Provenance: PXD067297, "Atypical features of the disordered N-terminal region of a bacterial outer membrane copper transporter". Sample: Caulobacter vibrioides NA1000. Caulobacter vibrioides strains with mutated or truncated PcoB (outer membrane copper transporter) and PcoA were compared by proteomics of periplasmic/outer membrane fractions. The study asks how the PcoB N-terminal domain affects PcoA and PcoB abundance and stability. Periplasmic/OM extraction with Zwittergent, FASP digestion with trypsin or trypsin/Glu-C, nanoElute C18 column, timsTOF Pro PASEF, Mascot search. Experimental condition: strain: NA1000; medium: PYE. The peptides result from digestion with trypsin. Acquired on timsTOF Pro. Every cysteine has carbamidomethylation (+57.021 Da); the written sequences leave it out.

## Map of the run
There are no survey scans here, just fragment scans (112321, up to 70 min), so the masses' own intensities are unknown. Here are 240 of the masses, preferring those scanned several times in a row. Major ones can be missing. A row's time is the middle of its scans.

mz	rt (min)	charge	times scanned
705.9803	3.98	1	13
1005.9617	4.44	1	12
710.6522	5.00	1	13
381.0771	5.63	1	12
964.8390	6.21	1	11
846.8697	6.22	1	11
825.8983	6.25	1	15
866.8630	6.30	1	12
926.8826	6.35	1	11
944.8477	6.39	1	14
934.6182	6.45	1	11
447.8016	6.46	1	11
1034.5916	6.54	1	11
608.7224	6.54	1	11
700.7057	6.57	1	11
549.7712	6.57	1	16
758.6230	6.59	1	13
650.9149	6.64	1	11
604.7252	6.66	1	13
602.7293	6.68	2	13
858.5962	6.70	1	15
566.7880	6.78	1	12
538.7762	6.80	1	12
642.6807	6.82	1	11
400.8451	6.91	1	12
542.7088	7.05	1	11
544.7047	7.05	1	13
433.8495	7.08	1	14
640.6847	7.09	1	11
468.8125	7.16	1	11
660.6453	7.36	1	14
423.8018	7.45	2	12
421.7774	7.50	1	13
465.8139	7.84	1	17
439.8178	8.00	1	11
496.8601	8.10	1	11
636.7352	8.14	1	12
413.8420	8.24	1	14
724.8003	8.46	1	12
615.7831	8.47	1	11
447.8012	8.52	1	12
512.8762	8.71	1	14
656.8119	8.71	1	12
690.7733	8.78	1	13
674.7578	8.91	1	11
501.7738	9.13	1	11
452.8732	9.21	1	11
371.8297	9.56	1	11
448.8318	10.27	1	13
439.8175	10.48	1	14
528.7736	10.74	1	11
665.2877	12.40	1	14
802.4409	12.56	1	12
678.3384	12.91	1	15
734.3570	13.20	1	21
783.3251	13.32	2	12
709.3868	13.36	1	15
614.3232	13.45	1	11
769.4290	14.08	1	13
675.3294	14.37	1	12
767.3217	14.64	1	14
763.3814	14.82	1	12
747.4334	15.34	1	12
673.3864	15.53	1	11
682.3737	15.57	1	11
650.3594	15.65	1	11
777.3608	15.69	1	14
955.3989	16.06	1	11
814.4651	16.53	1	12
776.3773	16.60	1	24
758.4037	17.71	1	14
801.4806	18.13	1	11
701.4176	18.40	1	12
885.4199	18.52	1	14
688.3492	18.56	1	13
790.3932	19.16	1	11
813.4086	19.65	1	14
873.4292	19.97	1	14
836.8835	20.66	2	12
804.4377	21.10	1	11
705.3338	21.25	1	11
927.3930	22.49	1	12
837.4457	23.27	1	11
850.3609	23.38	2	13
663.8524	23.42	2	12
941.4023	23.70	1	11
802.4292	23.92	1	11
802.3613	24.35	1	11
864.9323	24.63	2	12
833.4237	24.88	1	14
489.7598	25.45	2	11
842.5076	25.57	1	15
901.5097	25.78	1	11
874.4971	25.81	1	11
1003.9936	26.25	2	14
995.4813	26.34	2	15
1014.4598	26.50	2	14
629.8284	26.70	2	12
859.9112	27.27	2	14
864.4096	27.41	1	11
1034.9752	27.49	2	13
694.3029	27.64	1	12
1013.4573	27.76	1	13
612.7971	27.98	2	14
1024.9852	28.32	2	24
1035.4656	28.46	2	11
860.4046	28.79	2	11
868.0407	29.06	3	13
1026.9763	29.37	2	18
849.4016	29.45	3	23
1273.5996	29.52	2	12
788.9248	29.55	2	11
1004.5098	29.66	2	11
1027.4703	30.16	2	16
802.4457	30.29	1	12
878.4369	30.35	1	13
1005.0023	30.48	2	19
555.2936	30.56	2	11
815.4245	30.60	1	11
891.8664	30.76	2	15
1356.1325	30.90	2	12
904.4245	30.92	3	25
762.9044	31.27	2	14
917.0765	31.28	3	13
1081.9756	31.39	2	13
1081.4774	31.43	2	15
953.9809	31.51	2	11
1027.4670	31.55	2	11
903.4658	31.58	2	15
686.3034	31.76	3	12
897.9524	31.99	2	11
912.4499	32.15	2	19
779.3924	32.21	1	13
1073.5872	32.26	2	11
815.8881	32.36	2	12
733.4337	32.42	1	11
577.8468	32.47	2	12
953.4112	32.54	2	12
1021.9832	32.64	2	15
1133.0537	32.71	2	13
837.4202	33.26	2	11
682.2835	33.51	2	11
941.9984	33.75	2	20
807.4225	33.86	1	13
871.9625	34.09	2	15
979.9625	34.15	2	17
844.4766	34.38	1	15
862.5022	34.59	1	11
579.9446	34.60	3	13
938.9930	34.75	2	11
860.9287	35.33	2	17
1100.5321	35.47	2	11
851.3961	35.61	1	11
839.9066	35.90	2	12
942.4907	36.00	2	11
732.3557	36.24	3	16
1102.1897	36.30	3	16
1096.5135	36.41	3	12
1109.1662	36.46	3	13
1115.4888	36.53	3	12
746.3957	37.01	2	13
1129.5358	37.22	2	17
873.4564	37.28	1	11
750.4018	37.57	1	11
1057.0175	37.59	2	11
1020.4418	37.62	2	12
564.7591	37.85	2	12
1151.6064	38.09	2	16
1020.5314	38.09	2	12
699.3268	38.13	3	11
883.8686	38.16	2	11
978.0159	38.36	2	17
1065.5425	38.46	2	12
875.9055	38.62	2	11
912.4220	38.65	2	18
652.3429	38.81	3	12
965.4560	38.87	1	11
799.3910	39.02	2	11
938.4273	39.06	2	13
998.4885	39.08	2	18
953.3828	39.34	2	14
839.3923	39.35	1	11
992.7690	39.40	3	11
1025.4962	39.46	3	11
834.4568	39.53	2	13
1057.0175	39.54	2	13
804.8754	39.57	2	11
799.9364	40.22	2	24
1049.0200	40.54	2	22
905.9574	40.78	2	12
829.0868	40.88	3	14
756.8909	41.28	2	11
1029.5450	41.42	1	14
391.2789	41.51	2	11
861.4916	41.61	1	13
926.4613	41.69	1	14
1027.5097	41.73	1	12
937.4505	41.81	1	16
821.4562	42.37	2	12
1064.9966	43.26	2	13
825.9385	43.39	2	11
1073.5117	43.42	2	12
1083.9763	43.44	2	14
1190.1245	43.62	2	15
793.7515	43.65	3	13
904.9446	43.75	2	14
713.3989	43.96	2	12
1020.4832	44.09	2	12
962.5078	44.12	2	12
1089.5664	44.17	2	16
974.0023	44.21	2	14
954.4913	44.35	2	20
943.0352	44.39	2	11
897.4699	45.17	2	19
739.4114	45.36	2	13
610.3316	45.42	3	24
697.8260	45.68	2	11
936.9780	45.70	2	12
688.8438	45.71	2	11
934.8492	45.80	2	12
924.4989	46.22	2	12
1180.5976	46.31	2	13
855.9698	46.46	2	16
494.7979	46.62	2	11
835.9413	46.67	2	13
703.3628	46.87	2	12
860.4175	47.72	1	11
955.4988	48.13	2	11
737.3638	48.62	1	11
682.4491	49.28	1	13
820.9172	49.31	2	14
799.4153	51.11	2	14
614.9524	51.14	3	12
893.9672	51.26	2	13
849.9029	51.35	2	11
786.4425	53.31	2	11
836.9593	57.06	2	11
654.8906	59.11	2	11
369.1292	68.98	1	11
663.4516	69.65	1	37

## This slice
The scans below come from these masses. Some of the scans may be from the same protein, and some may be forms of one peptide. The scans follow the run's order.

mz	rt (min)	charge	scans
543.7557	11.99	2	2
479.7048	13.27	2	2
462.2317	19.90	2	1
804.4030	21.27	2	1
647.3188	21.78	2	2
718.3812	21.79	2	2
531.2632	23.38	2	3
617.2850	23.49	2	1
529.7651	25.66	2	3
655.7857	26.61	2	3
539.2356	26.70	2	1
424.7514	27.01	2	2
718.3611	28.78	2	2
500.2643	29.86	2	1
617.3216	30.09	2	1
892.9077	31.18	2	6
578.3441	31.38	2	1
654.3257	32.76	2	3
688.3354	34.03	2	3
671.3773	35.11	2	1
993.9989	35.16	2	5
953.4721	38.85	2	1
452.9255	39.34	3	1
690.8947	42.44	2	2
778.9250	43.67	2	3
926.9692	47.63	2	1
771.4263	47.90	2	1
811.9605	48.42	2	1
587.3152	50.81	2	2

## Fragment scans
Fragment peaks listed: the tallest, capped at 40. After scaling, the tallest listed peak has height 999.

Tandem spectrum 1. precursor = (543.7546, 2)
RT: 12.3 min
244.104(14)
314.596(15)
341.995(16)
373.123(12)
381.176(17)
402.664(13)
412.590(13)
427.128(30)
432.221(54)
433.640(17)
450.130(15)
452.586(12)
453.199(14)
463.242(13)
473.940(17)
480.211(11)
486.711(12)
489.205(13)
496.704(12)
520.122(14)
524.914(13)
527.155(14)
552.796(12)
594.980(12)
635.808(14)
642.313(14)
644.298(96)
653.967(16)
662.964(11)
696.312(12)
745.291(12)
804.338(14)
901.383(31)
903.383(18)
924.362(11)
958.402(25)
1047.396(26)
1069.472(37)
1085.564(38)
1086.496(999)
Possible identities:
1. KGPCPDAADR [fair, 80%]
Protein: Ribonucleoside-diphosphate reductase (CCNA_03607, A0A0H3CC10), if the peptide is right
Labelled peaks:
244.104(14) = ?
314.596(15) = ?
341.995(16) = ?
373.123(12) = ?
381.176(17) = ?
402.664(13) = y7²⁺
412.590(13) = ?
427.128(30) = ?
432.221(54) = y4
433.640(17) = ?
450.130(15) = ?
452.586(12) = ?
453.199(14) = ?
463.242(13) = ?
473.940(17) = ?
480.211(11) = ?
486.711(12) = ?
489.205(13) = ?
496.704(12) = ?
520.122(14) = ?
524.914(13) = ?
527.155(14) = ?
552.796(12) = ?
594.980(12) = ?
635.808(14) = ?
642.313(14) = ?
644.298(96) = y6
653.967(16) = ?
662.964(11) = ?
696.312(12) = ?
745.291(12) = ?
804.338(14) = y7
901.383(31) = y8
903.383(18) = ?
924.362(11) = ?
958.402(25) = y9
1047.396(26) = ?
1069.472(37) = ?
1085.564(38) = ?
1086.496(999) = parent

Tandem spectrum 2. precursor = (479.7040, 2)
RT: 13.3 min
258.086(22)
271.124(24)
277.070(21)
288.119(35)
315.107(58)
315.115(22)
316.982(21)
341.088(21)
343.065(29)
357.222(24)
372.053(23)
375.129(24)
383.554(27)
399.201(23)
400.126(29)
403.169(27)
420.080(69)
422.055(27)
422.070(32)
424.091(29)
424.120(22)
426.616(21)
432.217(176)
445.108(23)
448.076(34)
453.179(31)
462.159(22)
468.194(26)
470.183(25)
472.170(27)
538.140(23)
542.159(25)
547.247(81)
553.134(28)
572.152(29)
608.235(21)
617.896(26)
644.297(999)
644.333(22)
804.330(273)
Possible identities:
1. GPCPDAADR [firm, 99%]
Protein: Ribonucleoside-diphosphate reductase (CCNA_03607, A0A0H3CC10)
Labelled peaks:
258.086(22) = ?
271.124(24) = ?
277.070(21) = ?
288.119(35) = ?
315.107(58) = ?
315.115(22) = b3
316.982(21) = ?
341.088(21) = ?
343.065(29) = ?
357.222(24) = ?
372.053(23) = ?
375.129(24) = ?
383.554(27) = ?
399.201(23) = ?
400.126(29) = ?
403.169(27) = ?
420.080(69) = ?
422.055(27) = ?
422.070(32) = ?
424.091(29) = ?
424.120(22) = ?
426.616(21) = ?
432.217(176) = y4
445.108(23) = ?
448.076(34) = ?
453.179(31) = ?
462.159(22) = ?
468.194(26) = ?
470.183(25) = ?
472.170(27) = ?
538.140(23) = ?
542.159(25) = ?
547.247(81) = y5
553.134(28) = ?
572.152(29) = ?
608.235(21) = ?
617.896(26) = ?
644.297(999) = y6
644.333(22) = ?
804.330(273) = y7

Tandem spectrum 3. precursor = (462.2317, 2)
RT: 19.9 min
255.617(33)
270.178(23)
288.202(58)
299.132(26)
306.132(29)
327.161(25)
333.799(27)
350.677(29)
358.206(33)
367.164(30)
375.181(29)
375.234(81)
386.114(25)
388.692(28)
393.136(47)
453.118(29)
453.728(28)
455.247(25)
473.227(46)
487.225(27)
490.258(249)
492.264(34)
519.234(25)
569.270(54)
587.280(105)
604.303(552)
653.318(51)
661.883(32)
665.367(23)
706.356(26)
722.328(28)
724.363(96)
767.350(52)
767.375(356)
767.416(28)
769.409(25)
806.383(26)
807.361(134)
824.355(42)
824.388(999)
Possible identities:
1. VGYNDLSR [firm, 99%]
Protein: TonB-dependent receptor (CCNA_00451, A0A0H3C3S0)
Labelled peaks:
255.617(33) = ?
270.178(23) = ?
288.202(58) = ?
299.132(26) = ?
306.132(29) = ?
327.161(25) = ?
333.799(27) = ?
350.677(29) = ?
358.206(33) = y3-NH3
367.164(30) = ?
375.181(29) = y6-H2O²⁺
375.234(81) = y3
386.114(25) = ?
388.692(28) = ?
393.136(47) = ?
453.118(29) = ?
453.728(28) = ?
455.247(25) = ?
473.227(46) = ?
487.225(27) = ?
490.258(249) = y4
492.264(34) = ?
519.234(25) = ?
569.270(54) = ?
587.280(105) = y5-NH3
604.303(552) = y5
653.318(51) = ?
661.883(32) = ?
665.367(23) = ?
706.356(26) = ?
722.328(28) = ?
724.363(96) = ?
767.350(52) = ?
767.375(356) = ?
767.416(28) = ?
769.409(25) = ?
806.383(26) = y7-H2O
807.361(134) = y7-NH3
824.355(42) = ?
824.388(999) = y7

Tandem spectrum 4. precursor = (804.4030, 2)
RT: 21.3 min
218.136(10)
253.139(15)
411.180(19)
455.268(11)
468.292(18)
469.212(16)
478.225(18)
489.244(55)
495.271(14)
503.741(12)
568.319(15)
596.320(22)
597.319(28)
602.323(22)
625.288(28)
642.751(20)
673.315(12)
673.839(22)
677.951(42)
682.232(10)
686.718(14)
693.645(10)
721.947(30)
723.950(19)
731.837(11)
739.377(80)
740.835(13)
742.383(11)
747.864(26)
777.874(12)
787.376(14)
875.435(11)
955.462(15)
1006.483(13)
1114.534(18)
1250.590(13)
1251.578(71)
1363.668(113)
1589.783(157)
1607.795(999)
Possible identities:
1. IMLHTGTDHLGQER [firm, 99%]
Protein: Ribonucleoside-diphosphate reductase (CCNA_03607, A0A0H3CC10)
Labelled peaks:
218.136(10) = ?
253.139(15) = ?
411.180(19) = ?
455.268(11) = ?
468.292(18) = ?
469.212(16) = ?
478.225(18) = y8²⁺
489.244(55) = y4
495.271(14) = b4
503.741(12) = b9²⁺
568.319(15) = ?
596.320(22) = b5
597.319(28) = ?
602.323(22) = y5
625.288(28) = ?
642.751(20) = ?
673.315(12) = ?
673.839(22) = y12-NH3²⁺
677.951(42) = ?
682.232(10) = ?
686.718(14) = ?
693.645(10) = ?
721.947(30) = ?
723.950(19) = ?
731.837(11) = ?
739.377(80) = y6
740.835(13) = ?
742.383(11) = ?
747.864(26) = y13²⁺
777.874(12) = ?
787.376(14) = ?
875.435(11) = ?
955.462(15) = y8
1006.483(13) = b9
1114.534(18) = ?
1250.590(13) = y11
1251.578(71) = ?
1363.668(113) = y12
1589.783(157) = ?
1607.795(999) = parent

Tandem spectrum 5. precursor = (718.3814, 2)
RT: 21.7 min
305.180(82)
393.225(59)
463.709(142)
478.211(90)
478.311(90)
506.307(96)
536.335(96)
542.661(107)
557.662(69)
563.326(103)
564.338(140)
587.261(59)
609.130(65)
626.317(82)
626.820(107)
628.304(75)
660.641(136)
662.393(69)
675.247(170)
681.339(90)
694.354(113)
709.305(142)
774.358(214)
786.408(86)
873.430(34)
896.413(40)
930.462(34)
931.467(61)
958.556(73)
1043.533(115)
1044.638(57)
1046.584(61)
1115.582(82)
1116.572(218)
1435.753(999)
Possible identities:
1. IAHALGVPAGASKDE [good, 90%]
Protein: Porphobilinogen deaminase (hemC, B8GXG1)
Labelled peaks:
305.180(82) = ?
393.225(59) = b4
463.709(142) = ?
478.211(90) = y4
478.311(90) = a5
506.307(96) = b5
536.335(96) = ?
542.661(107) = ?
557.662(69) = ?
563.326(103) = b6
564.338(140) = ?
587.261(59) = ?
609.130(65) = ?
626.317(82) = y13²⁺
626.820(107) = y13²⁺ isotope
628.304(75) = ?
660.641(136) = ?
662.393(69) = b7
675.247(170) = ?
681.339(90) = ?
694.354(113) = ?
709.305(142) = ?
774.358(214) = y8
786.408(86) = ?
873.430(34) = y9
896.413(40) = ?
930.462(34) = y10
931.467(61) = ?
958.556(73) = b11
1043.533(115) = y11
1044.638(57) = ?
1046.584(61) = ?
1115.582(82) = ?
1116.572(218) = ?
1435.753(999) = parent

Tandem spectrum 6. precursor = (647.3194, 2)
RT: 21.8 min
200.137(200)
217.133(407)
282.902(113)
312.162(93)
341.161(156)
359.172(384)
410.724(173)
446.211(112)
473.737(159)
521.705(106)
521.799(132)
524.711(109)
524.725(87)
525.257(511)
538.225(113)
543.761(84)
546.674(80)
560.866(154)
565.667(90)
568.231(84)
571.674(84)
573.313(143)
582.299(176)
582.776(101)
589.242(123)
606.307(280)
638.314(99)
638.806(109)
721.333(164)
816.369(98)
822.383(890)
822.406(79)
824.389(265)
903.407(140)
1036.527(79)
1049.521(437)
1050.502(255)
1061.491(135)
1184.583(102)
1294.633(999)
Possible identities:
1. MINLTDEKDSK [firm, 99%]
Protein: TonB-dependent receptor (CCNA_00451, A0A0H3C3S0)
Labelled peaks:
200.137(200) = ?
217.133(407) = a2
282.902(113) = ?
312.162(93) = ?
341.161(156) = b3-H2O
359.172(384) = b3
410.724(173) = ?
446.211(112) = ?
473.737(159) = ?
521.705(106) = ?
521.799(132) = ?
524.711(109) = ?
524.725(87) = ?
525.257(511) = y9²⁺
538.225(113) = ?
543.761(84) = ?
546.674(80) = ?
560.866(154) = ?
565.667(90) = ?
568.231(84) = ?
571.674(84) = ?
573.313(143) = ?
582.299(176) = ?
582.776(101) = ?
589.242(123) = ?
606.307(280) = y5
638.314(99) = parent-H2O²⁺
638.806(109) = parent-NH3²⁺
721.333(164) = y6
816.369(98) = ?
822.383(890) = y7
822.406(79) = ?
824.389(265) = ?
903.407(140) = ?
1036.527(79) = ?
1049.521(437) = ?
1050.502(255) = ?
1061.491(135) = ?
1184.583(102) = ?
1294.633(999) = ?

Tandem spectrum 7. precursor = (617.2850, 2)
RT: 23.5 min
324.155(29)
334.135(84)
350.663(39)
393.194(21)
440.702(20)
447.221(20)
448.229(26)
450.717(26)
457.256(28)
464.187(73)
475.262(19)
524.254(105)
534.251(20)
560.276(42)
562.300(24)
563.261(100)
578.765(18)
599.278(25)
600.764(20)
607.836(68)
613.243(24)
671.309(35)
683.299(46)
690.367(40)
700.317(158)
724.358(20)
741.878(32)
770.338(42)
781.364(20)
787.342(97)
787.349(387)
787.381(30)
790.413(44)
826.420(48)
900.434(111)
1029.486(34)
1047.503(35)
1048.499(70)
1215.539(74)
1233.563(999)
Possible identities:
1. DAFISHVCER [firm, 99%]
Protein: Porphobilinogen deaminase (hemC, B8GXG1)
Labelled peaks:
324.155(29) = ?
334.135(84) = b3
350.663(39) = y5²⁺
393.194(21) = ?
440.702(20) = ?
447.221(20) = b4
448.229(26) = ?
450.717(26) = y7²⁺
457.256(28) = ?
464.187(73) = y3
475.262(19) = ?
524.254(105) = y8²⁺
534.251(20) = b5
560.276(42) = ?
562.300(24) = ?
563.261(100) = y4
578.765(18) = ?
599.278(25) = ?
600.764(20) = ?
607.836(68) = ?
613.243(24) = ?
671.309(35) = b6
683.299(46) = y5-NH3
690.367(40) = ?
700.317(158) = y5
724.358(20) = ?
741.878(32) = ?
770.338(42) = y6-NH3
781.364(20) = ?
787.342(97) = ?
787.349(387) = y6
787.381(30) = ?
790.413(44) = ?
826.420(48) = ?
900.434(111) = y7
1029.486(34) = y8-H2O
1047.503(35) = y8
1048.499(70) = ?
1215.539(74) = ?
1233.563(999) = parent

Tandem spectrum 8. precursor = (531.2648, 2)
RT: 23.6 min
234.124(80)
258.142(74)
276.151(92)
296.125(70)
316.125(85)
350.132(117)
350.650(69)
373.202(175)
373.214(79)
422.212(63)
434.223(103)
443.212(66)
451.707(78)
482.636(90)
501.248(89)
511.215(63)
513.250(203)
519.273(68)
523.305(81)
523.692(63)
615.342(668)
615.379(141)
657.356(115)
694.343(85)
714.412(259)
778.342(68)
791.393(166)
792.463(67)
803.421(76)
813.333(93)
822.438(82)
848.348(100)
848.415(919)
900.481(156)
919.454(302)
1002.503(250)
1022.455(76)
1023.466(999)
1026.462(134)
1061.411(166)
Possible identities:
1. AAAGGFDVPEK [firm, 99%]
Protein: Ribonucleoside-diphosphate reductase (CCNA_03607, A0A0H3CC10)
Labelled peaks:
234.124(80) = ?
258.142(74) = y2-H2O
276.151(92) = y2
296.125(70) = ?
316.125(85) = ?
350.132(117) = ?
350.650(69) = ?
373.202(175) = ?
373.214(79) = y3
422.212(63) = ?
434.223(103) = ?
443.212(66) = ?
451.707(78) = ?
482.636(90) = ?
501.248(89) = ?
511.215(63) = ?
513.250(203) = ?
519.273(68) = ?
523.305(81) = ?
523.692(63) = ?
615.342(668) = ?
615.379(141) = ?
657.356(115) = ?
694.343(85) = ?
714.412(259) = ?
778.342(68) = ?
791.393(166) = y7
792.463(67) = ?
803.421(76) = ?
813.333(93) = ?
822.438(82) = ?
848.348(100) = ?
848.415(919) = y8
900.481(156) = ?
919.454(302) = y9
1002.503(250) = ?
1022.455(76) = ?
1023.466(999) = ?
1026.462(134) = ?
1061.411(166) = ?

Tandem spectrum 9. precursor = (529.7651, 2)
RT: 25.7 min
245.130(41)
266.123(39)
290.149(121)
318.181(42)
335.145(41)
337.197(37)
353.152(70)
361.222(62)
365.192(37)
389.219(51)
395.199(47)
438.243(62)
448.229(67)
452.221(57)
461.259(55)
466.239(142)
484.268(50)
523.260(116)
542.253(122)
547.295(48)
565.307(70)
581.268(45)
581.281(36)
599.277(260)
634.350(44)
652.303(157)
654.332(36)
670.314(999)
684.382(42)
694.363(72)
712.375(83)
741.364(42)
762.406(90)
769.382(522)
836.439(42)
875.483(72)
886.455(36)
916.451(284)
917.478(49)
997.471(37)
Possible identities:
1. AAFVAGHSLGE [firm, 99%]
Protein: Malonyl CoA-acyl carrier protein transacylase (CCNA_01746, A0A0H3C853)
Labelled peaks:
245.130(41) = ?
266.123(39) = internal AGH
290.149(121) = b3
318.181(42) = internal AFV
335.145(41) = ?
337.197(37) = ?
353.152(70) = ?
361.222(62) = a4
365.192(37) = internal VAGH
389.219(51) = b4
395.199(47) = internal GHSL
438.243(62) = ?
448.229(67) = ?
452.221(57) = ?
461.259(55) = ?
466.239(142) = ?
484.268(50) = ?
523.260(116) = ?
542.253(122) = y5
547.295(48) = ?
565.307(70) = ?
581.268(45) = y6-H2O
581.281(36) = ?
599.277(260) = y6
634.350(44) = ?
652.303(157) = y7-H2O
654.332(36) = b7
670.314(999) = y7
684.382(42) = ?
694.363(72) = ?
712.375(83) = ?
741.364(42) = b8
762.406(90) = ?
769.382(522) = y8
836.439(42) = b9-H2O
875.483(72) = ?
886.455(36) = ?
916.451(284) = y9
917.478(49) = ?
997.471(37) = ?

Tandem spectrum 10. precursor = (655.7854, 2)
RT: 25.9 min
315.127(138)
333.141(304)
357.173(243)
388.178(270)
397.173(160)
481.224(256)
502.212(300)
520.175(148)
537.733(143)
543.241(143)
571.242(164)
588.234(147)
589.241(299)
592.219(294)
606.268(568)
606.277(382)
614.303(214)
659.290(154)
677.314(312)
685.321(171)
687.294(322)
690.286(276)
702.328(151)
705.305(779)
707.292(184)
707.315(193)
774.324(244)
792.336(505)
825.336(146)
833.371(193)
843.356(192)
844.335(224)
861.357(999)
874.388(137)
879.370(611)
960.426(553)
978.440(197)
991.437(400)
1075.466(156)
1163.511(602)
Possible identities:
1. TAVCCLSSVNAE [firm, 99%]
Protein: Ribonucleoside-diphosphate reductase (CCNA_03607, A0A0H3CC10)
Labelled peaks:
315.127(138) = y3-H2O
333.141(304) = y3
357.173(243) = ?
388.178(270) = ?
397.173(160) = ?
481.224(256) = ?
502.212(300) = y5-NH3
520.175(148) = ?
537.733(143) = ?
543.241(143) = ?
571.242(164) = ?
588.234(147) = ?
589.241(299) = y6-NH3
592.219(294) = b5
606.268(568) = ?
606.277(382) = y6
614.303(214) = ?
659.290(154) = ?
677.314(312) = a6
685.321(171) = ?
687.294(322) = b6-H2O
690.286(276) = ?
702.328(151) = y7-NH3
705.305(779) = b6
707.292(184) = ?
707.315(193) = ?
774.324(244) = b7-H2O
792.336(505) = b7
825.336(146) = ?
833.371(193) = ?
843.356(192) = ?
844.335(224) = ?
861.357(999) = b8-H2O
874.388(137) = ?
879.370(611) = b8
960.426(553) = b9-H2O
978.440(197) = b9
991.437(400) = ?
1075.466(156) = b10-NH3
1163.511(602) = b11

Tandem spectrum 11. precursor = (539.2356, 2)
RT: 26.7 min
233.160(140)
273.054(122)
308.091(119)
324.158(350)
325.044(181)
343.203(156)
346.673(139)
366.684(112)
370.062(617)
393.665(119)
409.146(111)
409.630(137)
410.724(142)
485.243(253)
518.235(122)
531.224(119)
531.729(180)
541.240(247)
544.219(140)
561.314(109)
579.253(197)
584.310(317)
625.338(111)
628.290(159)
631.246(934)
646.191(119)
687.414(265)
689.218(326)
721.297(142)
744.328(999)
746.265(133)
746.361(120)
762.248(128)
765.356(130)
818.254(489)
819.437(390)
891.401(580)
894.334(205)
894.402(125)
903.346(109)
Relative to scan 7, the neutral mass is about 156.10 Da lighter. Moved by the same mass: scan 7's y3 to 308.091 (y2 here), y5 to 544.219 (y4 here), y6 to 631.246 (y5 here), y7 to 744.328 (y6 here), y8 to 891.401 (y7 here).
Possible identities:
1. DAFISHVCE [firm, 99%]
Protein: Porphobilinogen deaminase (hemC, B8GXG1)
Labelled peaks:
233.160(140) = ?
273.054(122) = ?
308.091(119) = y2
324.158(350) = ?
325.044(181) = ?
343.203(156) = ?
346.673(139) = ?
366.684(112) = ?
370.062(617) = ?
393.665(119) = ?
409.146(111) = ?
409.630(137) = ?
410.724(142) = ?
485.243(253) = ?
518.235(122) = ?
531.224(119) = ?
531.729(180) = ?
541.240(247) = ?
544.219(140) = y4
561.314(109) = ?
579.253(197) = ?
584.310(317) = ?
625.338(111) = ?
628.290(159) = ?
631.246(934) = y5
646.191(119) = ?
687.414(265) = ?
689.218(326) = ?
721.297(142) = ?
744.328(999) = y6
746.265(133) = ?
746.361(120) = ?
762.248(128) = ?
765.356(130) = ?
818.254(489) = ?
819.437(390) = ?
891.401(580) = y7
894.334(205) = ?
894.402(125) = ?
903.346(109) = ?

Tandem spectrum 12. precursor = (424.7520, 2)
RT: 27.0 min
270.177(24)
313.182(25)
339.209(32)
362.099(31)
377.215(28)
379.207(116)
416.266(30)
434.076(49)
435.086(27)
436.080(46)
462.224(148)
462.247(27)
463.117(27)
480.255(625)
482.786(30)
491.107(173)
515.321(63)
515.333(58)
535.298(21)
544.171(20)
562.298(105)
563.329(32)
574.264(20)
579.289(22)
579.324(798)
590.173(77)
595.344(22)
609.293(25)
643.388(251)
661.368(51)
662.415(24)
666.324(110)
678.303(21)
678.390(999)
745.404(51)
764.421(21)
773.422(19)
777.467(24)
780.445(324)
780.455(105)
Possible identities:
1. AVVVTGFR [firm, 99%]
Protein: TonB-dependent receptor (CCNA_00451, A0A0H3C3S0)
Labelled peaks:
270.177(24) = b3
313.182(25) = ?
339.209(32) = ?
362.099(31) = ?
377.215(28) = ?
379.207(116) = y3
416.266(30) = ?
434.076(49) = ?
435.086(27) = ?
436.080(46) = ?
462.224(148) = ?
462.247(27) = y4-H2O
463.117(27) = ?
480.255(625) = y4
482.786(30) = ?
491.107(173) = ?
515.321(63) = ?
515.333(58) = ?
535.298(21) = ?
544.171(20) = ?
562.298(105) = y5-NH3
563.329(32) = ?
574.264(20) = ?
579.289(22) = ?
579.324(798) = y5
590.173(77) = ?
595.344(22) = ?
609.293(25) = ?
643.388(251) = ?
661.368(51) = y6-NH3
662.415(24) = ?
666.324(110) = ?
678.303(21) = ?
678.390(999) = y6
745.404(51) = ?
764.421(21) = ?
773.422(19) = ?
777.467(24) = ?
780.445(324) = ?
780.455(105) = ?

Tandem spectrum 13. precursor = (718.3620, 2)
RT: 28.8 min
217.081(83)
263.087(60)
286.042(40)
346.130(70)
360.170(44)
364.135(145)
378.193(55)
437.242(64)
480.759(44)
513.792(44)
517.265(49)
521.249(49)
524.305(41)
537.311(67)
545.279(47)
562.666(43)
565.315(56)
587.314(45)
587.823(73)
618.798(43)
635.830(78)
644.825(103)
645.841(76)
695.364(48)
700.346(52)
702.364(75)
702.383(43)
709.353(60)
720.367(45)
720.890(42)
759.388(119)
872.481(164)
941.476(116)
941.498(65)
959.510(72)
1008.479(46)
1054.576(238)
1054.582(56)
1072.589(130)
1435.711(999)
Possible identities:
1. SLNLHHGLSITDE [firm, 99%]
Protein: Ribonucleoside-diphosphate reductase (CCNA_03607, A0A0H3CC10)
Labelled peaks:
217.081(83) = internal TD
263.087(60) = y2
286.042(40) = ?
346.130(70) = y3-H2O
360.170(44) = ?
364.135(145) = y3
378.193(55) = ?
437.242(64) = ?
480.759(44) = ?
513.792(44) = ?
517.265(49) = ?
521.249(49) = ?
524.305(41) = ?
537.311(67) = a5
545.279(47) = ?
562.666(43) = ?
565.315(56) = b5
587.314(45) = b11²⁺
587.823(73) = ?
618.798(43) = ?
635.830(78) = b12-H2O²⁺
644.825(103) = b12²⁺
645.841(76) = ?
695.364(48) = ?
700.346(52) = ?
702.364(75) = b6
702.383(43) = ?
709.353(60) = parent-H2O²⁺
720.367(45) = ?
720.890(42) = ?
759.388(119) = b7
872.481(164) = b8
941.476(116) = ?
941.498(65) = b9-H2O
959.510(72) = b9
1008.479(46) = y9
1054.576(238) = b10-H2O
1054.582(56) = ?
1072.589(130) = b10
1435.711(999) = parent

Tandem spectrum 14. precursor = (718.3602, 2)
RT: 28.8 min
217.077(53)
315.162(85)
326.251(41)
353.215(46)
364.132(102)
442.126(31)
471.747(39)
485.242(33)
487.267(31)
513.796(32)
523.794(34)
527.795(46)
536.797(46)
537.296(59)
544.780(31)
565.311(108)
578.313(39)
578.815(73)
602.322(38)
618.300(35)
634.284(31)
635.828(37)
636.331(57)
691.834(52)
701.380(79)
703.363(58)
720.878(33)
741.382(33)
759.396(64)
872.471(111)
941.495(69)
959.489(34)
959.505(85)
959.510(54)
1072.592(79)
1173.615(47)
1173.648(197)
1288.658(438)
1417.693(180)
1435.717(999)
The same precursor as scan 13 and at about the same time. The peaks in common include scan 13's b5, b7, b8, b9, b10 and y3.
Possible identities:
1. SLNLHHGLSITDE [firm, 99%]
Protein: Ribonucleoside-diphosphate reductase (CCNA_03607, A0A0H3CC10)
Labelled peaks:
217.077(53) = ?
315.162(85) = b3
326.251(41) = ?
353.215(46) = ?
364.132(102) = y3
442.126(31) = ?
471.747(39) = b9-NH3²⁺
485.242(33) = ?
487.267(31) = ?
513.796(32) = ?
523.794(34) = ?
527.795(46) = b10-H2O²⁺
536.797(46) = b10²⁺
537.296(59) = b10²⁺ isotope
544.780(31) = ?
565.311(108) = b5
578.313(39) = b11-H2O²⁺
578.815(73) = b11-NH3²⁺
602.322(38) = ?
618.300(35) = y11²⁺
634.284(31) = ?
635.828(37) = b12-H2O²⁺
636.331(57) = b12-NH3²⁺
691.834(52) = ?
701.380(79) = ?
703.363(58) = ?
720.878(33) = ?
741.382(33) = b7-H2O
759.396(64) = b7
872.471(111) = b8
941.495(69) = b9-H2O
959.489(34) = ?
959.505(85) = b9
959.510(54) = ?
1072.592(79) = b10
1173.615(47) = ?
1173.648(197) = b11
1288.658(438) = b12
1417.693(180) = ?
1435.717(999) = parent

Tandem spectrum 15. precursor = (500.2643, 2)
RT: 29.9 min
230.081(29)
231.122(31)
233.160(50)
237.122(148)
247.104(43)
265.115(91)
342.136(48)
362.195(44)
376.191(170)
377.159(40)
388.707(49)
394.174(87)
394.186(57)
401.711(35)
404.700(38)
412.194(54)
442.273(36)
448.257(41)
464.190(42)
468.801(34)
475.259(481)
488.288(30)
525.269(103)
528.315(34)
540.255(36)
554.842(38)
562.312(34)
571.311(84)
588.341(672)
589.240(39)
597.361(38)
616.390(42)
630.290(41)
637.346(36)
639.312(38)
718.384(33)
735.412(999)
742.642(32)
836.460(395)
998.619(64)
Possible identities:
1. YTFLVSNR [firm, 99%]
Protein: TonB-dependent receptor (CCNA_00451, A0A0H3C3S0)
Labelled peaks:
230.081(29) = ?
231.122(31) = ?
233.160(50) = ?
237.122(148) = a2
247.104(43) = b2-H2O
265.115(91) = b2
342.136(48) = ?
362.195(44) = ?
376.191(170) = y3
377.159(40) = ?
388.707(49) = ?
394.174(87) = b3-H2O
394.186(57) = ?
401.711(35) = ?
404.700(38) = ?
412.194(54) = ?
442.273(36) = ?
448.257(41) = ?
464.190(42) = ?
468.801(34) = ?
475.259(481) = y4
488.288(30) = ?
525.269(103) = b4
528.315(34) = ?
540.255(36) = ?
554.842(38) = ?
562.312(34) = ?
571.311(84) = y5-NH3
588.341(672) = y5
589.240(39) = ?
597.361(38) = ?
616.390(42) = ?
630.290(41) = ?
637.346(36) = ?
639.312(38) = ?
718.384(33) = y6-NH3
735.412(999) = y6
742.642(32) = ?
836.460(395) = y7
998.619(64) = ?

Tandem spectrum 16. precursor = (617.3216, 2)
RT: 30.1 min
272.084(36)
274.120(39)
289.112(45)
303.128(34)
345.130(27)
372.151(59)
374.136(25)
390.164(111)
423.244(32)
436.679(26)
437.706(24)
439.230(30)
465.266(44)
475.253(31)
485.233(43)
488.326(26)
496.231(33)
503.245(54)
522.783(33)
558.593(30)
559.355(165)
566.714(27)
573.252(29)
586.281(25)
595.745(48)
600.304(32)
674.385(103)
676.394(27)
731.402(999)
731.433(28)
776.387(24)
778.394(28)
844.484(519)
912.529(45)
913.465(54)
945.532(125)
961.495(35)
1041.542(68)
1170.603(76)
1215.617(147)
Possible identities:
1. SSNTLGDASLLR [firm, 99%]
Protein: TonB-dependent receptor (CCNA_00451, A0A0H3C3S0)
Labelled peaks:
272.084(36) = b3-NH3
274.120(39) = ?
289.112(45) = b3
303.128(34) = internal SNT
345.130(27) = ?
372.151(59) = b4-H2O
374.136(25) = ?
390.164(111) = b4
423.244(32) = ?
436.679(26) = ?
437.706(24) = ?
439.230(30) = ?
465.266(44) = ?
475.253(31) = a5
485.233(43) = b5-H2O
488.326(26) = y4
496.231(33) = ?
503.245(54) = b5
522.783(33) = ?
558.593(30) = ?
559.355(165) = y5
566.714(27) = ?
573.252(29) = ?
586.281(25) = ?
595.745(48) = ?
600.304(32) = ?
674.385(103) = y6
676.394(27) = ?
731.402(999) = y7
731.433(28) = ?
776.387(24) = ?
778.394(28) = ?
844.484(519) = y8
912.529(45) = ?
913.465(54) = ?
945.532(125) = y9
961.495(35) = ?
1041.542(68) = b11-H2O
1170.603(76) = ?
1215.617(147) = ?

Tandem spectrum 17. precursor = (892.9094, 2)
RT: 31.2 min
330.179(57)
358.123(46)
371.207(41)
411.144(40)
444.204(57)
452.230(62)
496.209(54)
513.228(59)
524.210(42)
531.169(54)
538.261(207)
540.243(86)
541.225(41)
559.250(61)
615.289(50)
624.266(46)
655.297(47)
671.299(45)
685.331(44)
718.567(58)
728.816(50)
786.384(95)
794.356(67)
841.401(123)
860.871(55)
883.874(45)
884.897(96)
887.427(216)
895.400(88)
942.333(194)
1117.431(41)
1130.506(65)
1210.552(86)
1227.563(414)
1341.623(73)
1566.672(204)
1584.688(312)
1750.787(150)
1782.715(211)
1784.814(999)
Possible identities:
1. SIQDNPDQTTFSFER [firm, 99%]
Protein: TonB-dependent receptor (CCNA_00451, A0A0H3C3S0)
Labelled peaks:
330.179(57) = ?
358.123(46) = ?
371.207(41) = ?
411.144(40) = ?
444.204(57) = b4
452.230(62) = ?
496.209(54) = ?
513.228(59) = ?
524.210(42) = ?
531.169(54) = ?
538.261(207) = y4
540.243(86) = b5-H2O
541.225(41) = b5-NH3
559.250(61) = ?
615.289(50) = ?
624.266(46) = ?
655.297(47) = b6
671.299(45) = y11²⁺
685.331(44) = y5
718.567(58) = ?
728.816(50) = y12²⁺
786.384(95) = y6
794.356(67) = ?
841.401(123) = ?
860.871(55) = ?
883.874(45) = ?
884.897(96) = ?
887.427(216) = y7
895.400(88) = ?
942.333(194) = ?
1117.431(41) = ?
1130.506(65) = y9
1210.552(86) = y10-NH3
1227.563(414) = y10
1341.623(73) = y11
1566.672(204) = y13-H2O
1584.688(312) = y13
1750.787(150) = ?
1782.715(211) = ?
1784.814(999) = parent

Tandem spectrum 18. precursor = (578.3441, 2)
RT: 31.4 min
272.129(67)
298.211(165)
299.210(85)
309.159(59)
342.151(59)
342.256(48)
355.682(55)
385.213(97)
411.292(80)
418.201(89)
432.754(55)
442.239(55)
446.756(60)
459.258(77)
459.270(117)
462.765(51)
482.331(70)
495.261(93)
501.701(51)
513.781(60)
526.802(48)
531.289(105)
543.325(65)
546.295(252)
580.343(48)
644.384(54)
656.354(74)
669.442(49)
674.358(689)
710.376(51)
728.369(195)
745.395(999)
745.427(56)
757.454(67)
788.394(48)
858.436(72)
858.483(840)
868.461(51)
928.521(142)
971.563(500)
Possible identities:
1. AILLAQSGLNR [firm, 99%]
Protein: Porphobilinogen deaminase (hemC, B8GXG1)
Labelled peaks:
272.129(67) = ?
298.211(165) = b3
299.210(85) = ?
309.159(59) = ?
342.151(59) = ?
342.256(48) = ?
355.682(55) = ?
385.213(97) = y3-NH3
411.292(80) = b4
418.201(89) = ?
432.754(55) = ?
442.239(55) = y4-NH3
446.756(60) = ?
459.258(77) = ?
459.270(117) = y4
462.765(51) = ?
482.331(70) = b5
495.261(93) = ?
501.701(51) = ?
513.781(60) = ?
526.802(48) = ?
531.289(105) = ?
543.325(65) = ?
546.295(252) = y5
580.343(48) = ?
644.384(54) = ?
656.354(74) = y6-H2O
669.442(49) = ?
674.358(689) = y6
710.376(51) = ?
728.369(195) = y7-NH3
745.395(999) = y7
745.427(56) = ?
757.454(67) = ?
788.394(48) = ?
858.436(72) = ?
858.483(840) = y8
868.461(51) = ?
928.521(142) = ?
971.563(500) = y9

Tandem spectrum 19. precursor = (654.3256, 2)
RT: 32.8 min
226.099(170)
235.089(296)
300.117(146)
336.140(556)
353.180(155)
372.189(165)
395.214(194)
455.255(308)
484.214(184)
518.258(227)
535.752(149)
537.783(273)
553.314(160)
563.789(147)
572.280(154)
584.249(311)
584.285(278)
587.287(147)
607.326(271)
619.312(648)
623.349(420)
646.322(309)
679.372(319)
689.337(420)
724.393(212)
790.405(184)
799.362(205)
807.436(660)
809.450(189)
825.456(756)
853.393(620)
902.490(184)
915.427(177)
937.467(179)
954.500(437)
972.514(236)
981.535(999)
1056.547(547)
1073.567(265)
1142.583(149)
Possible identities:
1. VLAGNPATTFTSE [firm, 99%]
Protein: TonB-dependent receptor (CCNA_00451, A0A0H3C3S0)
Labelled peaks:
226.099(170) = ?
235.089(296) = y2
300.117(146) = ?
336.140(556) = y3
353.180(155) = ?
372.189(165) = ?
395.214(194) = ?
455.255(308) = b5
484.214(184) = ?
518.258(227) = internal PATTF
535.752(149) = ?
537.783(273) = ?
553.314(160) = ?
563.789(147) = ?
572.280(154) = ?
584.249(311) = y5
584.285(278) = ?
587.287(147) = ?
607.326(271) = ?
619.312(648) = ?
623.349(420) = b7
646.322(309) = ?
679.372(319) = ?
689.337(420) = ?
724.393(212) = b8
790.405(184) = ?
799.362(205) = ?
807.436(660) = b9-H2O
809.450(189) = ?
825.456(756) = b9
853.393(620) = y8
902.490(184) = ?
915.427(177) = ?
937.467(179) = ?
954.500(437) = b10-H2O
972.514(236) = b10
981.535(999) = ?
1056.547(547) = b11-NH3
1073.567(265) = b11
1142.583(149) = b12-H2O

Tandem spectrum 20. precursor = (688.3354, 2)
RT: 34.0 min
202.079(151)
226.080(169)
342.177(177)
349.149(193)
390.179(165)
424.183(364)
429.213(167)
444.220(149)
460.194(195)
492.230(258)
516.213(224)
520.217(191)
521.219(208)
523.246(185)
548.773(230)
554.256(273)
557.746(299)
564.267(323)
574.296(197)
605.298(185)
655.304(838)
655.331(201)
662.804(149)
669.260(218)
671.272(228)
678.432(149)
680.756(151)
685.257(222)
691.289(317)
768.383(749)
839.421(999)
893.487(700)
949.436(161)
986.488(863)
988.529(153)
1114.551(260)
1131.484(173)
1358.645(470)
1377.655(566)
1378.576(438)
Possible identities:
1. FNQFALTYDTR [firm, 99%]
Protein: TonB-dependent receptor (CCNA_00451, A0A0H3C3S0)
Labelled peaks:
202.079(151) = ?
226.080(169) = ?
342.177(177) = ?
349.149(193) = ?
390.179(165) = b3
424.183(364) = ?
429.213(167) = ?
444.220(149) = ?
460.194(195) = ?
492.230(258) = ?
516.213(224) = ?
520.217(191) = b4-NH3
521.219(208) = ?
523.246(185) = ?
548.773(230) = y9-H2O²⁺
554.256(273) = y4
557.746(299) = ?
564.267(323) = ?
574.296(197) = ?
605.298(185) = ?
655.304(838) = y5
655.331(201) = ?
662.804(149) = ?
669.260(218) = ?
671.272(228) = ?
678.432(149) = ?
680.756(151) = ?
685.257(222) = ?
691.289(317) = ?
768.383(749) = y6
839.421(999) = y7
893.487(700) = ?
949.436(161) = ?
986.488(863) = y8
988.529(153) = ?
1114.551(260) = y9
1131.484(173) = ?
1358.645(470) = ?
1377.655(566) = ?
1378.576(438) = ?

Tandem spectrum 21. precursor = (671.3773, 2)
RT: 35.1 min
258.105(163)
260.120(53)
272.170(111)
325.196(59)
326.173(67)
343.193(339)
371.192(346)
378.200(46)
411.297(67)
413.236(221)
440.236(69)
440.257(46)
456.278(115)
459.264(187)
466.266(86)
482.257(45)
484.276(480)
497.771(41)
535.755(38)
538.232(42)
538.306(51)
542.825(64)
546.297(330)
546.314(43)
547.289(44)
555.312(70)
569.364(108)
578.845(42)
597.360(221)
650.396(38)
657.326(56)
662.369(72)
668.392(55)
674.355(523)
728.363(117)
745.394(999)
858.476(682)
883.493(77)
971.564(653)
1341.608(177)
Compared with scan 18, the neutral mass is about 186.07 Da heavier. Recurring here: that scan's y4, y5, y6, y7, y8 and y9. Shifted by that mass: scan 18's b3 to 484.276 (b5 here), b4 to 597.360 (b6 here), b5 to 668.392 (b7 here).
Possible identities:
1. ADAILLAQSGLNR [firm, 99%]
Protein: Porphobilinogen deaminase (hemC, B8GXG1)
Labelled peaks:
258.105(163) = b3
260.120(53) = ?
272.170(111) = ?
325.196(59) = ?
326.173(67) = ?
343.193(339) = ?
371.192(346) = b4
378.200(46) = ?
411.297(67) = internal AILL
413.236(221) = internal DAIL
440.236(69) = ?
440.257(46) = ?
456.278(115) = a5
459.264(187) = y4
466.266(86) = b5-H2O
482.257(45) = ?
484.276(480) = b5
497.771(41) = ?
535.755(38) = ?
538.232(42) = ?
538.306(51) = ?
542.825(64) = y10²⁺
546.297(330) = y5
546.314(43) = ?
547.289(44) = ?
555.312(70) = ?
569.364(108) = a6
578.845(42) = ?
597.360(221) = b6
650.396(38) = ?
657.326(56) = y6-NH3
662.369(72) = parent-H2O²⁺
668.392(55) = b7
674.355(523) = y6
728.363(117) = y7-NH3
745.394(999) = y7
858.476(682) = y8
883.493(77) = b9
971.564(653) = y9
1341.608(177) = ?

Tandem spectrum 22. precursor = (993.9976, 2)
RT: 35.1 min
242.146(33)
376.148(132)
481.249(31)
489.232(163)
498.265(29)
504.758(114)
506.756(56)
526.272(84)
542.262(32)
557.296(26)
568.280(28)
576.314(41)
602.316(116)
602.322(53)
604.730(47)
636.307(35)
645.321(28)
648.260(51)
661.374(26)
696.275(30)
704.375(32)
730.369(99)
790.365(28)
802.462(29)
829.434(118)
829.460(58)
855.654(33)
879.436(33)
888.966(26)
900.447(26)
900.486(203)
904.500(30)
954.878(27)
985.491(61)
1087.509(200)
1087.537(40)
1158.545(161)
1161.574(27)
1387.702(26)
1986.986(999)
Possible identities:
1. DPYLIQVAPSATNNNDVR [good, 90%]
Protein: TonB-dependent receptor (CCNA_00451, A0A0H3C3S0)
Labelled peaks:
242.146(33) = ?
376.148(132) = b3
481.249(31) = ?
489.232(163) = b4
498.265(29) = ?
504.758(114) = ?
506.756(56) = ?
526.272(84) = ?
542.262(32) = ?
557.296(26) = ?
568.280(28) = ?
576.314(41) = ?
602.316(116) = b5
602.322(53) = ?
604.730(47) = ?
636.307(35) = ?
645.321(28) = ?
648.260(51) = ?
661.374(26) = ?
696.275(30) = ?
704.375(32) = ?
730.369(99) = b6
790.365(28) = ?
802.462(29) = ?
829.434(118) = b7
829.460(58) = ?
855.654(33) = ?
879.436(33) = y16-NH3²⁺
888.966(26) = ?
900.447(26) = ?
900.486(203) = b8
904.500(30) = ?
954.878(27) = ?
985.491(61) = ?
1087.509(200) = y10
1087.537(40) = ?
1158.545(161) = y11
1161.574(27) = ?
1387.702(26) = ?
1986.986(999) = parent

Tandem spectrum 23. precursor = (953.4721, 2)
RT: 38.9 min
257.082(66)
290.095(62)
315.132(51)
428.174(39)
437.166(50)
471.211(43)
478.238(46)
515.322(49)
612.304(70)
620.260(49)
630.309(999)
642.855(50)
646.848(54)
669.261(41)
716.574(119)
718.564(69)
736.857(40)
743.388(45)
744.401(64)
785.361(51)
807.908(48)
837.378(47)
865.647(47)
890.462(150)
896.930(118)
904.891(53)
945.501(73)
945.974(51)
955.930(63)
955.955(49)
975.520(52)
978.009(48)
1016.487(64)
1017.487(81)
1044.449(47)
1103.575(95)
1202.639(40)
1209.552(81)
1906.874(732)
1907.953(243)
Possible identities:
1. ICQSQSVNVFLPGDVDK [good, 90%]
Protein: Ribonucleoside-diphosphate reductase (CCNA_03607, A0A0H3CC10)
Labelled peaks:
257.082(66) = ?
290.095(62) = ?
315.132(51) = ?
428.174(39) = ?
437.166(50) = ?
471.211(43) = ?
478.238(46) = ?
515.322(49) = ?
612.304(70) = y6-H2O
620.260(49) = ?
630.309(999) = y6
642.855(50) = ?
646.848(54) = ?
669.261(41) = ?
716.574(119) = ?
718.564(69) = ?
736.857(40) = ?
743.388(45) = y7
744.401(64) = ?
785.361(51) = b7-H2O
807.908(48) = y15-H2O²⁺
837.378(47) = ?
865.647(47) = ?
890.462(150) = y8
896.930(118) = y16²⁺
904.891(53) = ?
945.501(73) = ?
945.974(51) = ?
955.930(63) = ?
955.955(49) = ?
975.520(52) = ?
978.009(48) = ?
1016.487(64) = b9
1017.487(81) = b9 isotope
1044.449(47) = ?
1103.575(95) = y10
1202.639(40) = y11
1209.552(81) = ?
1906.874(732) = ?
1907.953(243) = ?

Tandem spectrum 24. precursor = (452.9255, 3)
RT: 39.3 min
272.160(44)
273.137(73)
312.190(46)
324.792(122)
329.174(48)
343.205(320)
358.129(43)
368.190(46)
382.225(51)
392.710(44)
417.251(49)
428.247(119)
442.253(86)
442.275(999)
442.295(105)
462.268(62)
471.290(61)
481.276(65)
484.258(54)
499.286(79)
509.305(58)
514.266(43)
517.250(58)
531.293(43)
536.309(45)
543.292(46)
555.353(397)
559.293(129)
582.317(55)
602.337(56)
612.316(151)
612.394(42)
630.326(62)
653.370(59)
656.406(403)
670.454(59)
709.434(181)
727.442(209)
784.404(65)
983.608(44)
Possible identities:
1. MATALAAATIVAPR [good, 90%]
Protein: Malonyl CoA-acyl carrier protein transacylase (CCNA_01746, A0A0H3C853)
Labelled peaks:
272.160(44) = ?
273.137(73) = ?
312.190(46) = ?
324.792(122) = ?
329.174(48) = ?
343.205(320) = y3
358.129(43) = ?
368.190(46) = ?
382.225(51) = ?
392.710(44) = ?
417.251(49) = ?
428.247(119) = ?
442.253(86) = ?
442.275(999) = y4
442.295(105) = ?
462.268(62) = ?
471.290(61) = ?
481.276(65) = ?
484.258(54) = ?
499.286(79) = ?
509.305(58) = ?
514.266(43) = ?
517.250(58) = ?
531.293(43) = a6
536.309(45) = ?
543.292(46) = ?
555.353(397) = y5
559.293(129) = b6
582.317(55) = ?
602.337(56) = ?
612.316(151) = b7-H2O
612.394(42) = ?
630.326(62) = b7
653.370(59) = ?
656.406(403) = y6
670.454(59) = ?
709.434(181) = y7-H2O
727.442(209) = y7
784.404(65) = b9-H2O
983.608(44) = ?

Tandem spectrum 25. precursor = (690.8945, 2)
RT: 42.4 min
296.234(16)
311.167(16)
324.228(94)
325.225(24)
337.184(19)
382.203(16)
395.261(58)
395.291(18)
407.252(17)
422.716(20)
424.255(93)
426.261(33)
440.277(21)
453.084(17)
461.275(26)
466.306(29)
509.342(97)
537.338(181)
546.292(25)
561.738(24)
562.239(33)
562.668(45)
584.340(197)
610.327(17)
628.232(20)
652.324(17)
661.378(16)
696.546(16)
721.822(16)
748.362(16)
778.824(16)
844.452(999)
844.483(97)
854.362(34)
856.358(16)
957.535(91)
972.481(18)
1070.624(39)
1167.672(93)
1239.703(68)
Possible identities:
1. AAAPLIPIVTSGDR [good, 90%]
Protein: Porphobilinogen deaminase (hemC, B8GXG1)
Labelled peaks:
296.234(16) = ?
311.167(16) = b4
324.228(94) = internal PLI
325.225(24) = ?
337.184(19) = ?
382.203(16) = ?
395.261(58) = ?
395.291(18) = ?
407.252(17) = ?
422.716(20) = ?
424.255(93) = b5
426.261(33) = ?
440.277(21) = ?
453.084(17) = ?
461.275(26) = ?
466.306(29) = ?
509.342(97) = a6
537.338(181) = b6
546.292(25) = ?
561.738(24) = ?
562.239(33) = ?
562.668(45) = ?
584.340(197) = y11²⁺
610.327(17) = ?
628.232(20) = ?
652.324(17) = ?
661.378(16) = ?
696.546(16) = ?
721.822(16) = ?
748.362(16) = ?
778.824(16) = ?
844.452(999) = y8
844.483(97) = ?
854.362(34) = ?
856.358(16) = ?
957.535(91) = y9
972.481(18) = ?
1070.624(39) = y10
1167.672(93) = y11
1239.703(68) = ?

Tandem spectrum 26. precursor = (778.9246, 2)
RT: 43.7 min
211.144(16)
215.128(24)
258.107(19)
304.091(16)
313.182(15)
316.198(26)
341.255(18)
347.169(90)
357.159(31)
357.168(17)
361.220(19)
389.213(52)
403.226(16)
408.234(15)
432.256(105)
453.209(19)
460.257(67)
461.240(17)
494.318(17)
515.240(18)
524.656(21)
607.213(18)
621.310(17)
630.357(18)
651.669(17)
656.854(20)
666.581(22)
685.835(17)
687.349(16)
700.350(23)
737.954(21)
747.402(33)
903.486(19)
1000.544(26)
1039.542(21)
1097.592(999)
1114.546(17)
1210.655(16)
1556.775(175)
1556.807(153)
Possible identities:
1. AAFGLPPGVTVADVSR [good, 90%]
Protein: TonB-dependent receptor (CCNA_00451, A0A0H3C3S0)
Labelled peaks:
211.144(16) = internal LP
215.128(24) = ?
258.107(19) = ?
304.091(16) = ?
313.182(15) = ?
316.198(26) = ?
341.255(18) = ?
347.169(90) = b4
357.159(31) = ?
357.168(17) = ?
361.220(19) = y3
389.213(52) = ?
403.226(16) = ?
408.234(15) = ?
432.256(105) = ?
453.209(19) = ?
460.257(67) = b5
461.240(17) = ?
494.318(17) = ?
515.240(18) = ?
524.656(21) = ?
607.213(18) = ?
621.310(17) = ?
630.357(18) = ?
651.669(17) = ?
656.854(20) = ?
666.581(22) = ?
685.835(17) = ?
687.349(16) = ?
700.350(23) = ?
737.954(21) = ?
747.402(33) = y7
903.486(19) = y9
1000.544(26) = y10
1039.542(21) = ?
1097.592(999) = y11
1114.546(17) = ?
1210.655(16) = ?
1556.775(175) = ?
1556.807(153) = ?

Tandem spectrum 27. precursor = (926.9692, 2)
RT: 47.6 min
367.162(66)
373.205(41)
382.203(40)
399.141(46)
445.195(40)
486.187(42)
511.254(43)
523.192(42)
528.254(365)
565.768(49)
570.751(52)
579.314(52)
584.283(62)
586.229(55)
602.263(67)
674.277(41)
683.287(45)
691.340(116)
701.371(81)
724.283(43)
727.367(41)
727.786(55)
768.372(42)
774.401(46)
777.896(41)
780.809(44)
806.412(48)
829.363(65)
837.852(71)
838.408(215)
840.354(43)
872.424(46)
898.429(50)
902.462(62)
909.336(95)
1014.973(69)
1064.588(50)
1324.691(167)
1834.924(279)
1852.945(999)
Possible identities:
1. LQTGEPYLIFSDTVNR [good, 90%]
Protein: Ribonucleoside-diphosphate reductase (CCNA_03607, A0A0H3CC10)
Labelled peaks:
367.162(66) = ?
373.205(41) = ?
382.203(40) = b4-H2O
399.141(46) = ?
445.195(40) = ?
486.187(42) = ?
511.254(43) = b5-H2O
523.192(42) = ?
528.254(365) = ?
565.768(49) = ?
570.751(52) = ?
579.314(52) = ?
584.283(62) = ?
586.229(55) = ?
602.263(67) = ?
674.277(41) = ?
683.287(45) = ?
691.340(116) = y6
701.371(81) = ?
724.283(43) = ?
727.367(41) = y12²⁺
727.786(55) = ?
768.372(42) = ?
774.401(46) = ?
777.896(41) = ?
780.809(44) = ?
806.412(48) = y14²⁺
829.363(65) = ?
837.852(71) = ?
838.408(215) = y7
840.354(43) = ?
872.424(46) = ?
898.429(50) = ?
902.462(62) = b8
909.336(95) = ?
1014.973(69) = ?
1064.588(50) = y9
1324.691(167) = y11
1834.924(279) = ?
1852.945(999) = parent

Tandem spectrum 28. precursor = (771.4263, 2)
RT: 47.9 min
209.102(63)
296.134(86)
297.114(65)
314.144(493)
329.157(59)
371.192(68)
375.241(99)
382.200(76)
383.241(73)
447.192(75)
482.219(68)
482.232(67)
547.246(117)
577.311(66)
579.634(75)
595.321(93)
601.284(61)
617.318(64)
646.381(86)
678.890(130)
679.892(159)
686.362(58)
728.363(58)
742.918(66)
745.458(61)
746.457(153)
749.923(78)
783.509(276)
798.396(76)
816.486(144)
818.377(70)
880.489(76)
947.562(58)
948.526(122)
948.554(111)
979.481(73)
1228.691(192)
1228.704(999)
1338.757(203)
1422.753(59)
Possible identities:
1. NAQPALMAVSLAVTR [firm, 99%]
Protein: Malonyl CoA-acyl carrier protein transacylase (CCNA_01746, A0A0H3C853)
Labelled peaks:
209.102(63) = ?
296.134(86) = b3-H2O
297.114(65) = b3-NH3
314.144(493) = b3
329.157(59) = ?
371.192(68) = ?
375.241(99) = y3
382.200(76) = ?
383.241(73) = ?
447.192(75) = ?
482.219(68) = ?
482.232(67) = b5
547.246(117) = ?
577.311(66) = b6-H2O
579.634(75) = ?
595.321(93) = b6
601.284(61) = ?
617.318(64) = ?
646.381(86) = y6
678.890(130) = y13²⁺
679.892(159) = ?
686.362(58) = ?
728.363(58) = ?
742.918(66) = ?
745.458(61) = y7
746.457(153) = ?
749.923(78) = ?
783.509(276) = ?
798.396(76) = ?
816.486(144) = y8
818.377(70) = ?
880.489(76) = ?
947.562(58) = ?
948.526(122) = ?
948.554(111) = ?
979.481(73) = ?
1228.691(192) = ?
1228.704(999) = y12
1338.757(203) = y13-H2O
1422.753(59) = ?

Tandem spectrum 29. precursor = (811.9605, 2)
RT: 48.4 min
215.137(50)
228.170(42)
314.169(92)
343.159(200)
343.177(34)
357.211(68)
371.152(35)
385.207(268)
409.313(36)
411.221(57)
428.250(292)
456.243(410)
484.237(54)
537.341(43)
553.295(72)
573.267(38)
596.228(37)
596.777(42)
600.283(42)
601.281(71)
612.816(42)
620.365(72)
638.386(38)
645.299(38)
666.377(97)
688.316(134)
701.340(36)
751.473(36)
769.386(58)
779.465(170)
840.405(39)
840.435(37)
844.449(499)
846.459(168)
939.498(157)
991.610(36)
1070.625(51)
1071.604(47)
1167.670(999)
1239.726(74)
Compared with scan 25, this peptide measures about 242.13 Da heavier. The peaks in common include that scan's y8, y10 and y11. Shifted by that mass: that scan's b4 to 553.295 (b6 here), b5 to 666.377 (b7 here), b6 to 779.465 (b8 here).
Possible identities:
1. IEAAAPLIPIVTSGDR [good, 85%]
Protein: Porphobilinogen deaminase (hemC, B8GXG1)
Labelled peaks:
215.137(50) = a2
228.170(42) = ?
314.169(92) = b3
343.159(200) = internal EAAA
343.177(34) = ?
357.211(68) = a4
371.152(35) = ?
385.207(268) = b4
409.313(36) = ?
411.221(57) = ?
428.250(292) = a5
456.243(410) = b5
484.237(54) = ?
537.341(43) = ?
553.295(72) = b6
573.267(38) = ?
596.228(37) = ?
596.777(42) = ?
600.283(42) = ?
601.281(71) = ?
612.816(42) = ?
620.365(72) = ?
638.386(38) = a7
645.299(38) = ?
666.377(97) = b7
688.316(134) = ?
701.340(36) = ?
751.473(36) = a8
769.386(58) = ?
779.465(170) = b8
840.405(39) = ?
840.435(37) = ?
844.449(499) = y8
846.459(168) = ?
939.498(157) = ?
991.610(36) = ?
1070.625(51) = y10
1071.604(47) = ?
1167.670(999) = y11
1239.726(74) = ?

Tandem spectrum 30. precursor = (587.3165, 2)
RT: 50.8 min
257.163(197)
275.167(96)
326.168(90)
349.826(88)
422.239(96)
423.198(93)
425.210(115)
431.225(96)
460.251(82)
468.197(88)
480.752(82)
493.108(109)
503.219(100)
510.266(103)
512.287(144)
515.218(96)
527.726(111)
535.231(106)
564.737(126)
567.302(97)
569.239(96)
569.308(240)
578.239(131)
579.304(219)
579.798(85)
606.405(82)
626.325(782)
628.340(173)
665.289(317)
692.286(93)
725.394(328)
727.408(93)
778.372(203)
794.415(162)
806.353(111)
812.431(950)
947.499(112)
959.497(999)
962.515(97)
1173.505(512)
Possible identities:
1. TLFSVGFFQK [firm, 99%]
Protein: TonB-dependent receptor (CCNA_00451, A0A0H3C3S0)
Labelled peaks:
257.163(197) = ?
275.167(96) = y2
326.168(90) = ?
349.826(88) = ?
422.239(96) = y3
423.198(93) = ?
425.210(115) = ?
431.225(96) = b4-H2O
460.251(82) = ?
468.197(88) = ?
480.752(82) = ?
493.108(109) = ?
503.219(100) = ?
510.266(103) = ?
512.287(144) = ?
515.218(96) = ?
527.726(111) = ?
535.231(106) = ?
564.737(126) = ?
567.302(97) = ?
569.239(96) = ?
569.308(240) = y4
578.239(131) = ?
579.304(219) = ?
579.798(85) = ?
606.405(82) = ?
626.325(782) = y5
628.340(173) = ?
665.289(317) = ?
692.286(93) = ?
725.394(328) = y6
727.408(93) = ?
778.372(203) = ?
794.415(162) = y7-H2O
806.353(111) = ?
812.431(950) = y7
947.499(112) = ?
959.497(999) = y8
962.515(97) = ?
1173.505(512) = ?

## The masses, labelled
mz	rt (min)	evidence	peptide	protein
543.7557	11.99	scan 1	KGPCPDAADR (uncertain)	Ribonucleoside-diphosphate reductase (A0A0H3CC10), if the peptide is right
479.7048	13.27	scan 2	GPCPDAADR	Ribonucleoside-diphosphate reductase (A0A0H3CC10)
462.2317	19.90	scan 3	VGYNDLSR	TonB-dependent receptor (A0A0H3C3S0)
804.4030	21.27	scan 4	IMLHTGTDHLGQER	Ribonucleoside-diphosphate reductase (A0A0H3CC10)
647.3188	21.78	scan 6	MINLTDEKDSK	TonB-dependent receptor (A0A0H3C3S0)
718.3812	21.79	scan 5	IAHALGVPAGASKDE	hemC
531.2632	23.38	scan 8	AAAGGFDVPEK	Ribonucleoside-diphosphate reductase (A0A0H3CC10)
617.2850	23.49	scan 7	DAFISHVCER	hemC
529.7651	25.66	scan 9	AAFVAGHSLGE	Malonyl CoA-acyl carrier protein transacylase (A0A0H3C853)
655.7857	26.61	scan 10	TAVCCLSSVNAE	Ribonucleoside-diphosphate reductase (A0A0H3CC10)
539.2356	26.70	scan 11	DAFISHVCE	hemC
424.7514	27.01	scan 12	AVVVTGFR	TonB-dependent receptor (A0A0H3C3S0)
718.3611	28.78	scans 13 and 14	SLNLHHGLSITDE	Ribonucleoside-diphosphate reductase (A0A0H3CC10)
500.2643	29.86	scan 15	YTFLVSNR	TonB-dependent receptor (A0A0H3C3S0)
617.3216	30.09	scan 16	SSNTLGDASLLR	TonB-dependent receptor (A0A0H3C3S0)
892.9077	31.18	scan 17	SIQDNPDQTTFSFER	TonB-dependent receptor (A0A0H3C3S0)
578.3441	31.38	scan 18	AILLAQSGLNR	hemC
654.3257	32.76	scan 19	VLAGNPATTFTSE	TonB-dependent receptor (A0A0H3C3S0)
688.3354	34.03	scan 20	FNQFALTYDTR	TonB-dependent receptor (A0A0H3C3S0)
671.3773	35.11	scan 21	ADAILLAQSGLNR	hemC
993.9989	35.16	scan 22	DPYLIQVAPSATNNNDVR	TonB-dependent receptor (A0A0H3C3S0)
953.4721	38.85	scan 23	ICQSQSVNVFLPGDVDK	Ribonucleoside-diphosphate reductase (A0A0H3CC10)
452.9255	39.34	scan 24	MATALAAATIVAPR	Malonyl CoA-acyl carrier protein transacylase (A0A0H3C853)
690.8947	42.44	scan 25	AAAPLIPIVTSGDR	hemC
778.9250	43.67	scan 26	AAFGLPPGVTVADVSR	TonB-dependent receptor (A0A0H3C3S0)
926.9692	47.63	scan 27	LQTGEPYLIFSDTVNR	Ribonucleoside-diphosphate reductase (A0A0H3CC10)
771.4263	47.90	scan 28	NAQPALMAVSLAVTR	Malonyl CoA-acyl carrier protein transacylase (A0A0H3C853)
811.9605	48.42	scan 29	IEAAAPLIPIVTSGDR	hemC
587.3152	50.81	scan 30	TLFSVGFFQK	TonB-dependent receptor (A0A0H3C3S0)

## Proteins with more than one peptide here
- Scans 2, 4, 8, 10, 13, 14, 23 and 27: 7 peptides of Ribonucleoside-diphosphate reductase (CCNA_03607, A0A0H3CC10). These scans cover residues 219-231, 270-285, 307-332, 429-437, 551-567 and 607-617 of its 627 residues. Scan 1 may belong here too.
- Scans 3, 6, 12, 15, 16, 17, 19, 20, 22, 26 and 30: 11 peptides of TonB-dependent receptor (CCNA_00451, A0A0H3C3S0). These scans cover residues 46-53, 199-206, 212-219, 417-427, 443-457, 492-503, 552-580, 787-796, 934-951 and 976-986 of its 1013 residues.
- Scans 5, 7, 11, 18, 21, 25 and 29: 7 peptides of Porphobilinogen deaminase (hemC, B8GXG1). These scans cover residues 28-58, 117-126 and 175-187 of its 322 residues.
- Scans 9, 24 and 28: 3 peptides of Malonyl CoA-acyl carrier protein transacylase (CCNA_01746, A0A0H3C853). These scans cover residues 60-74, 87-97 and 215-228 of its 314 residues.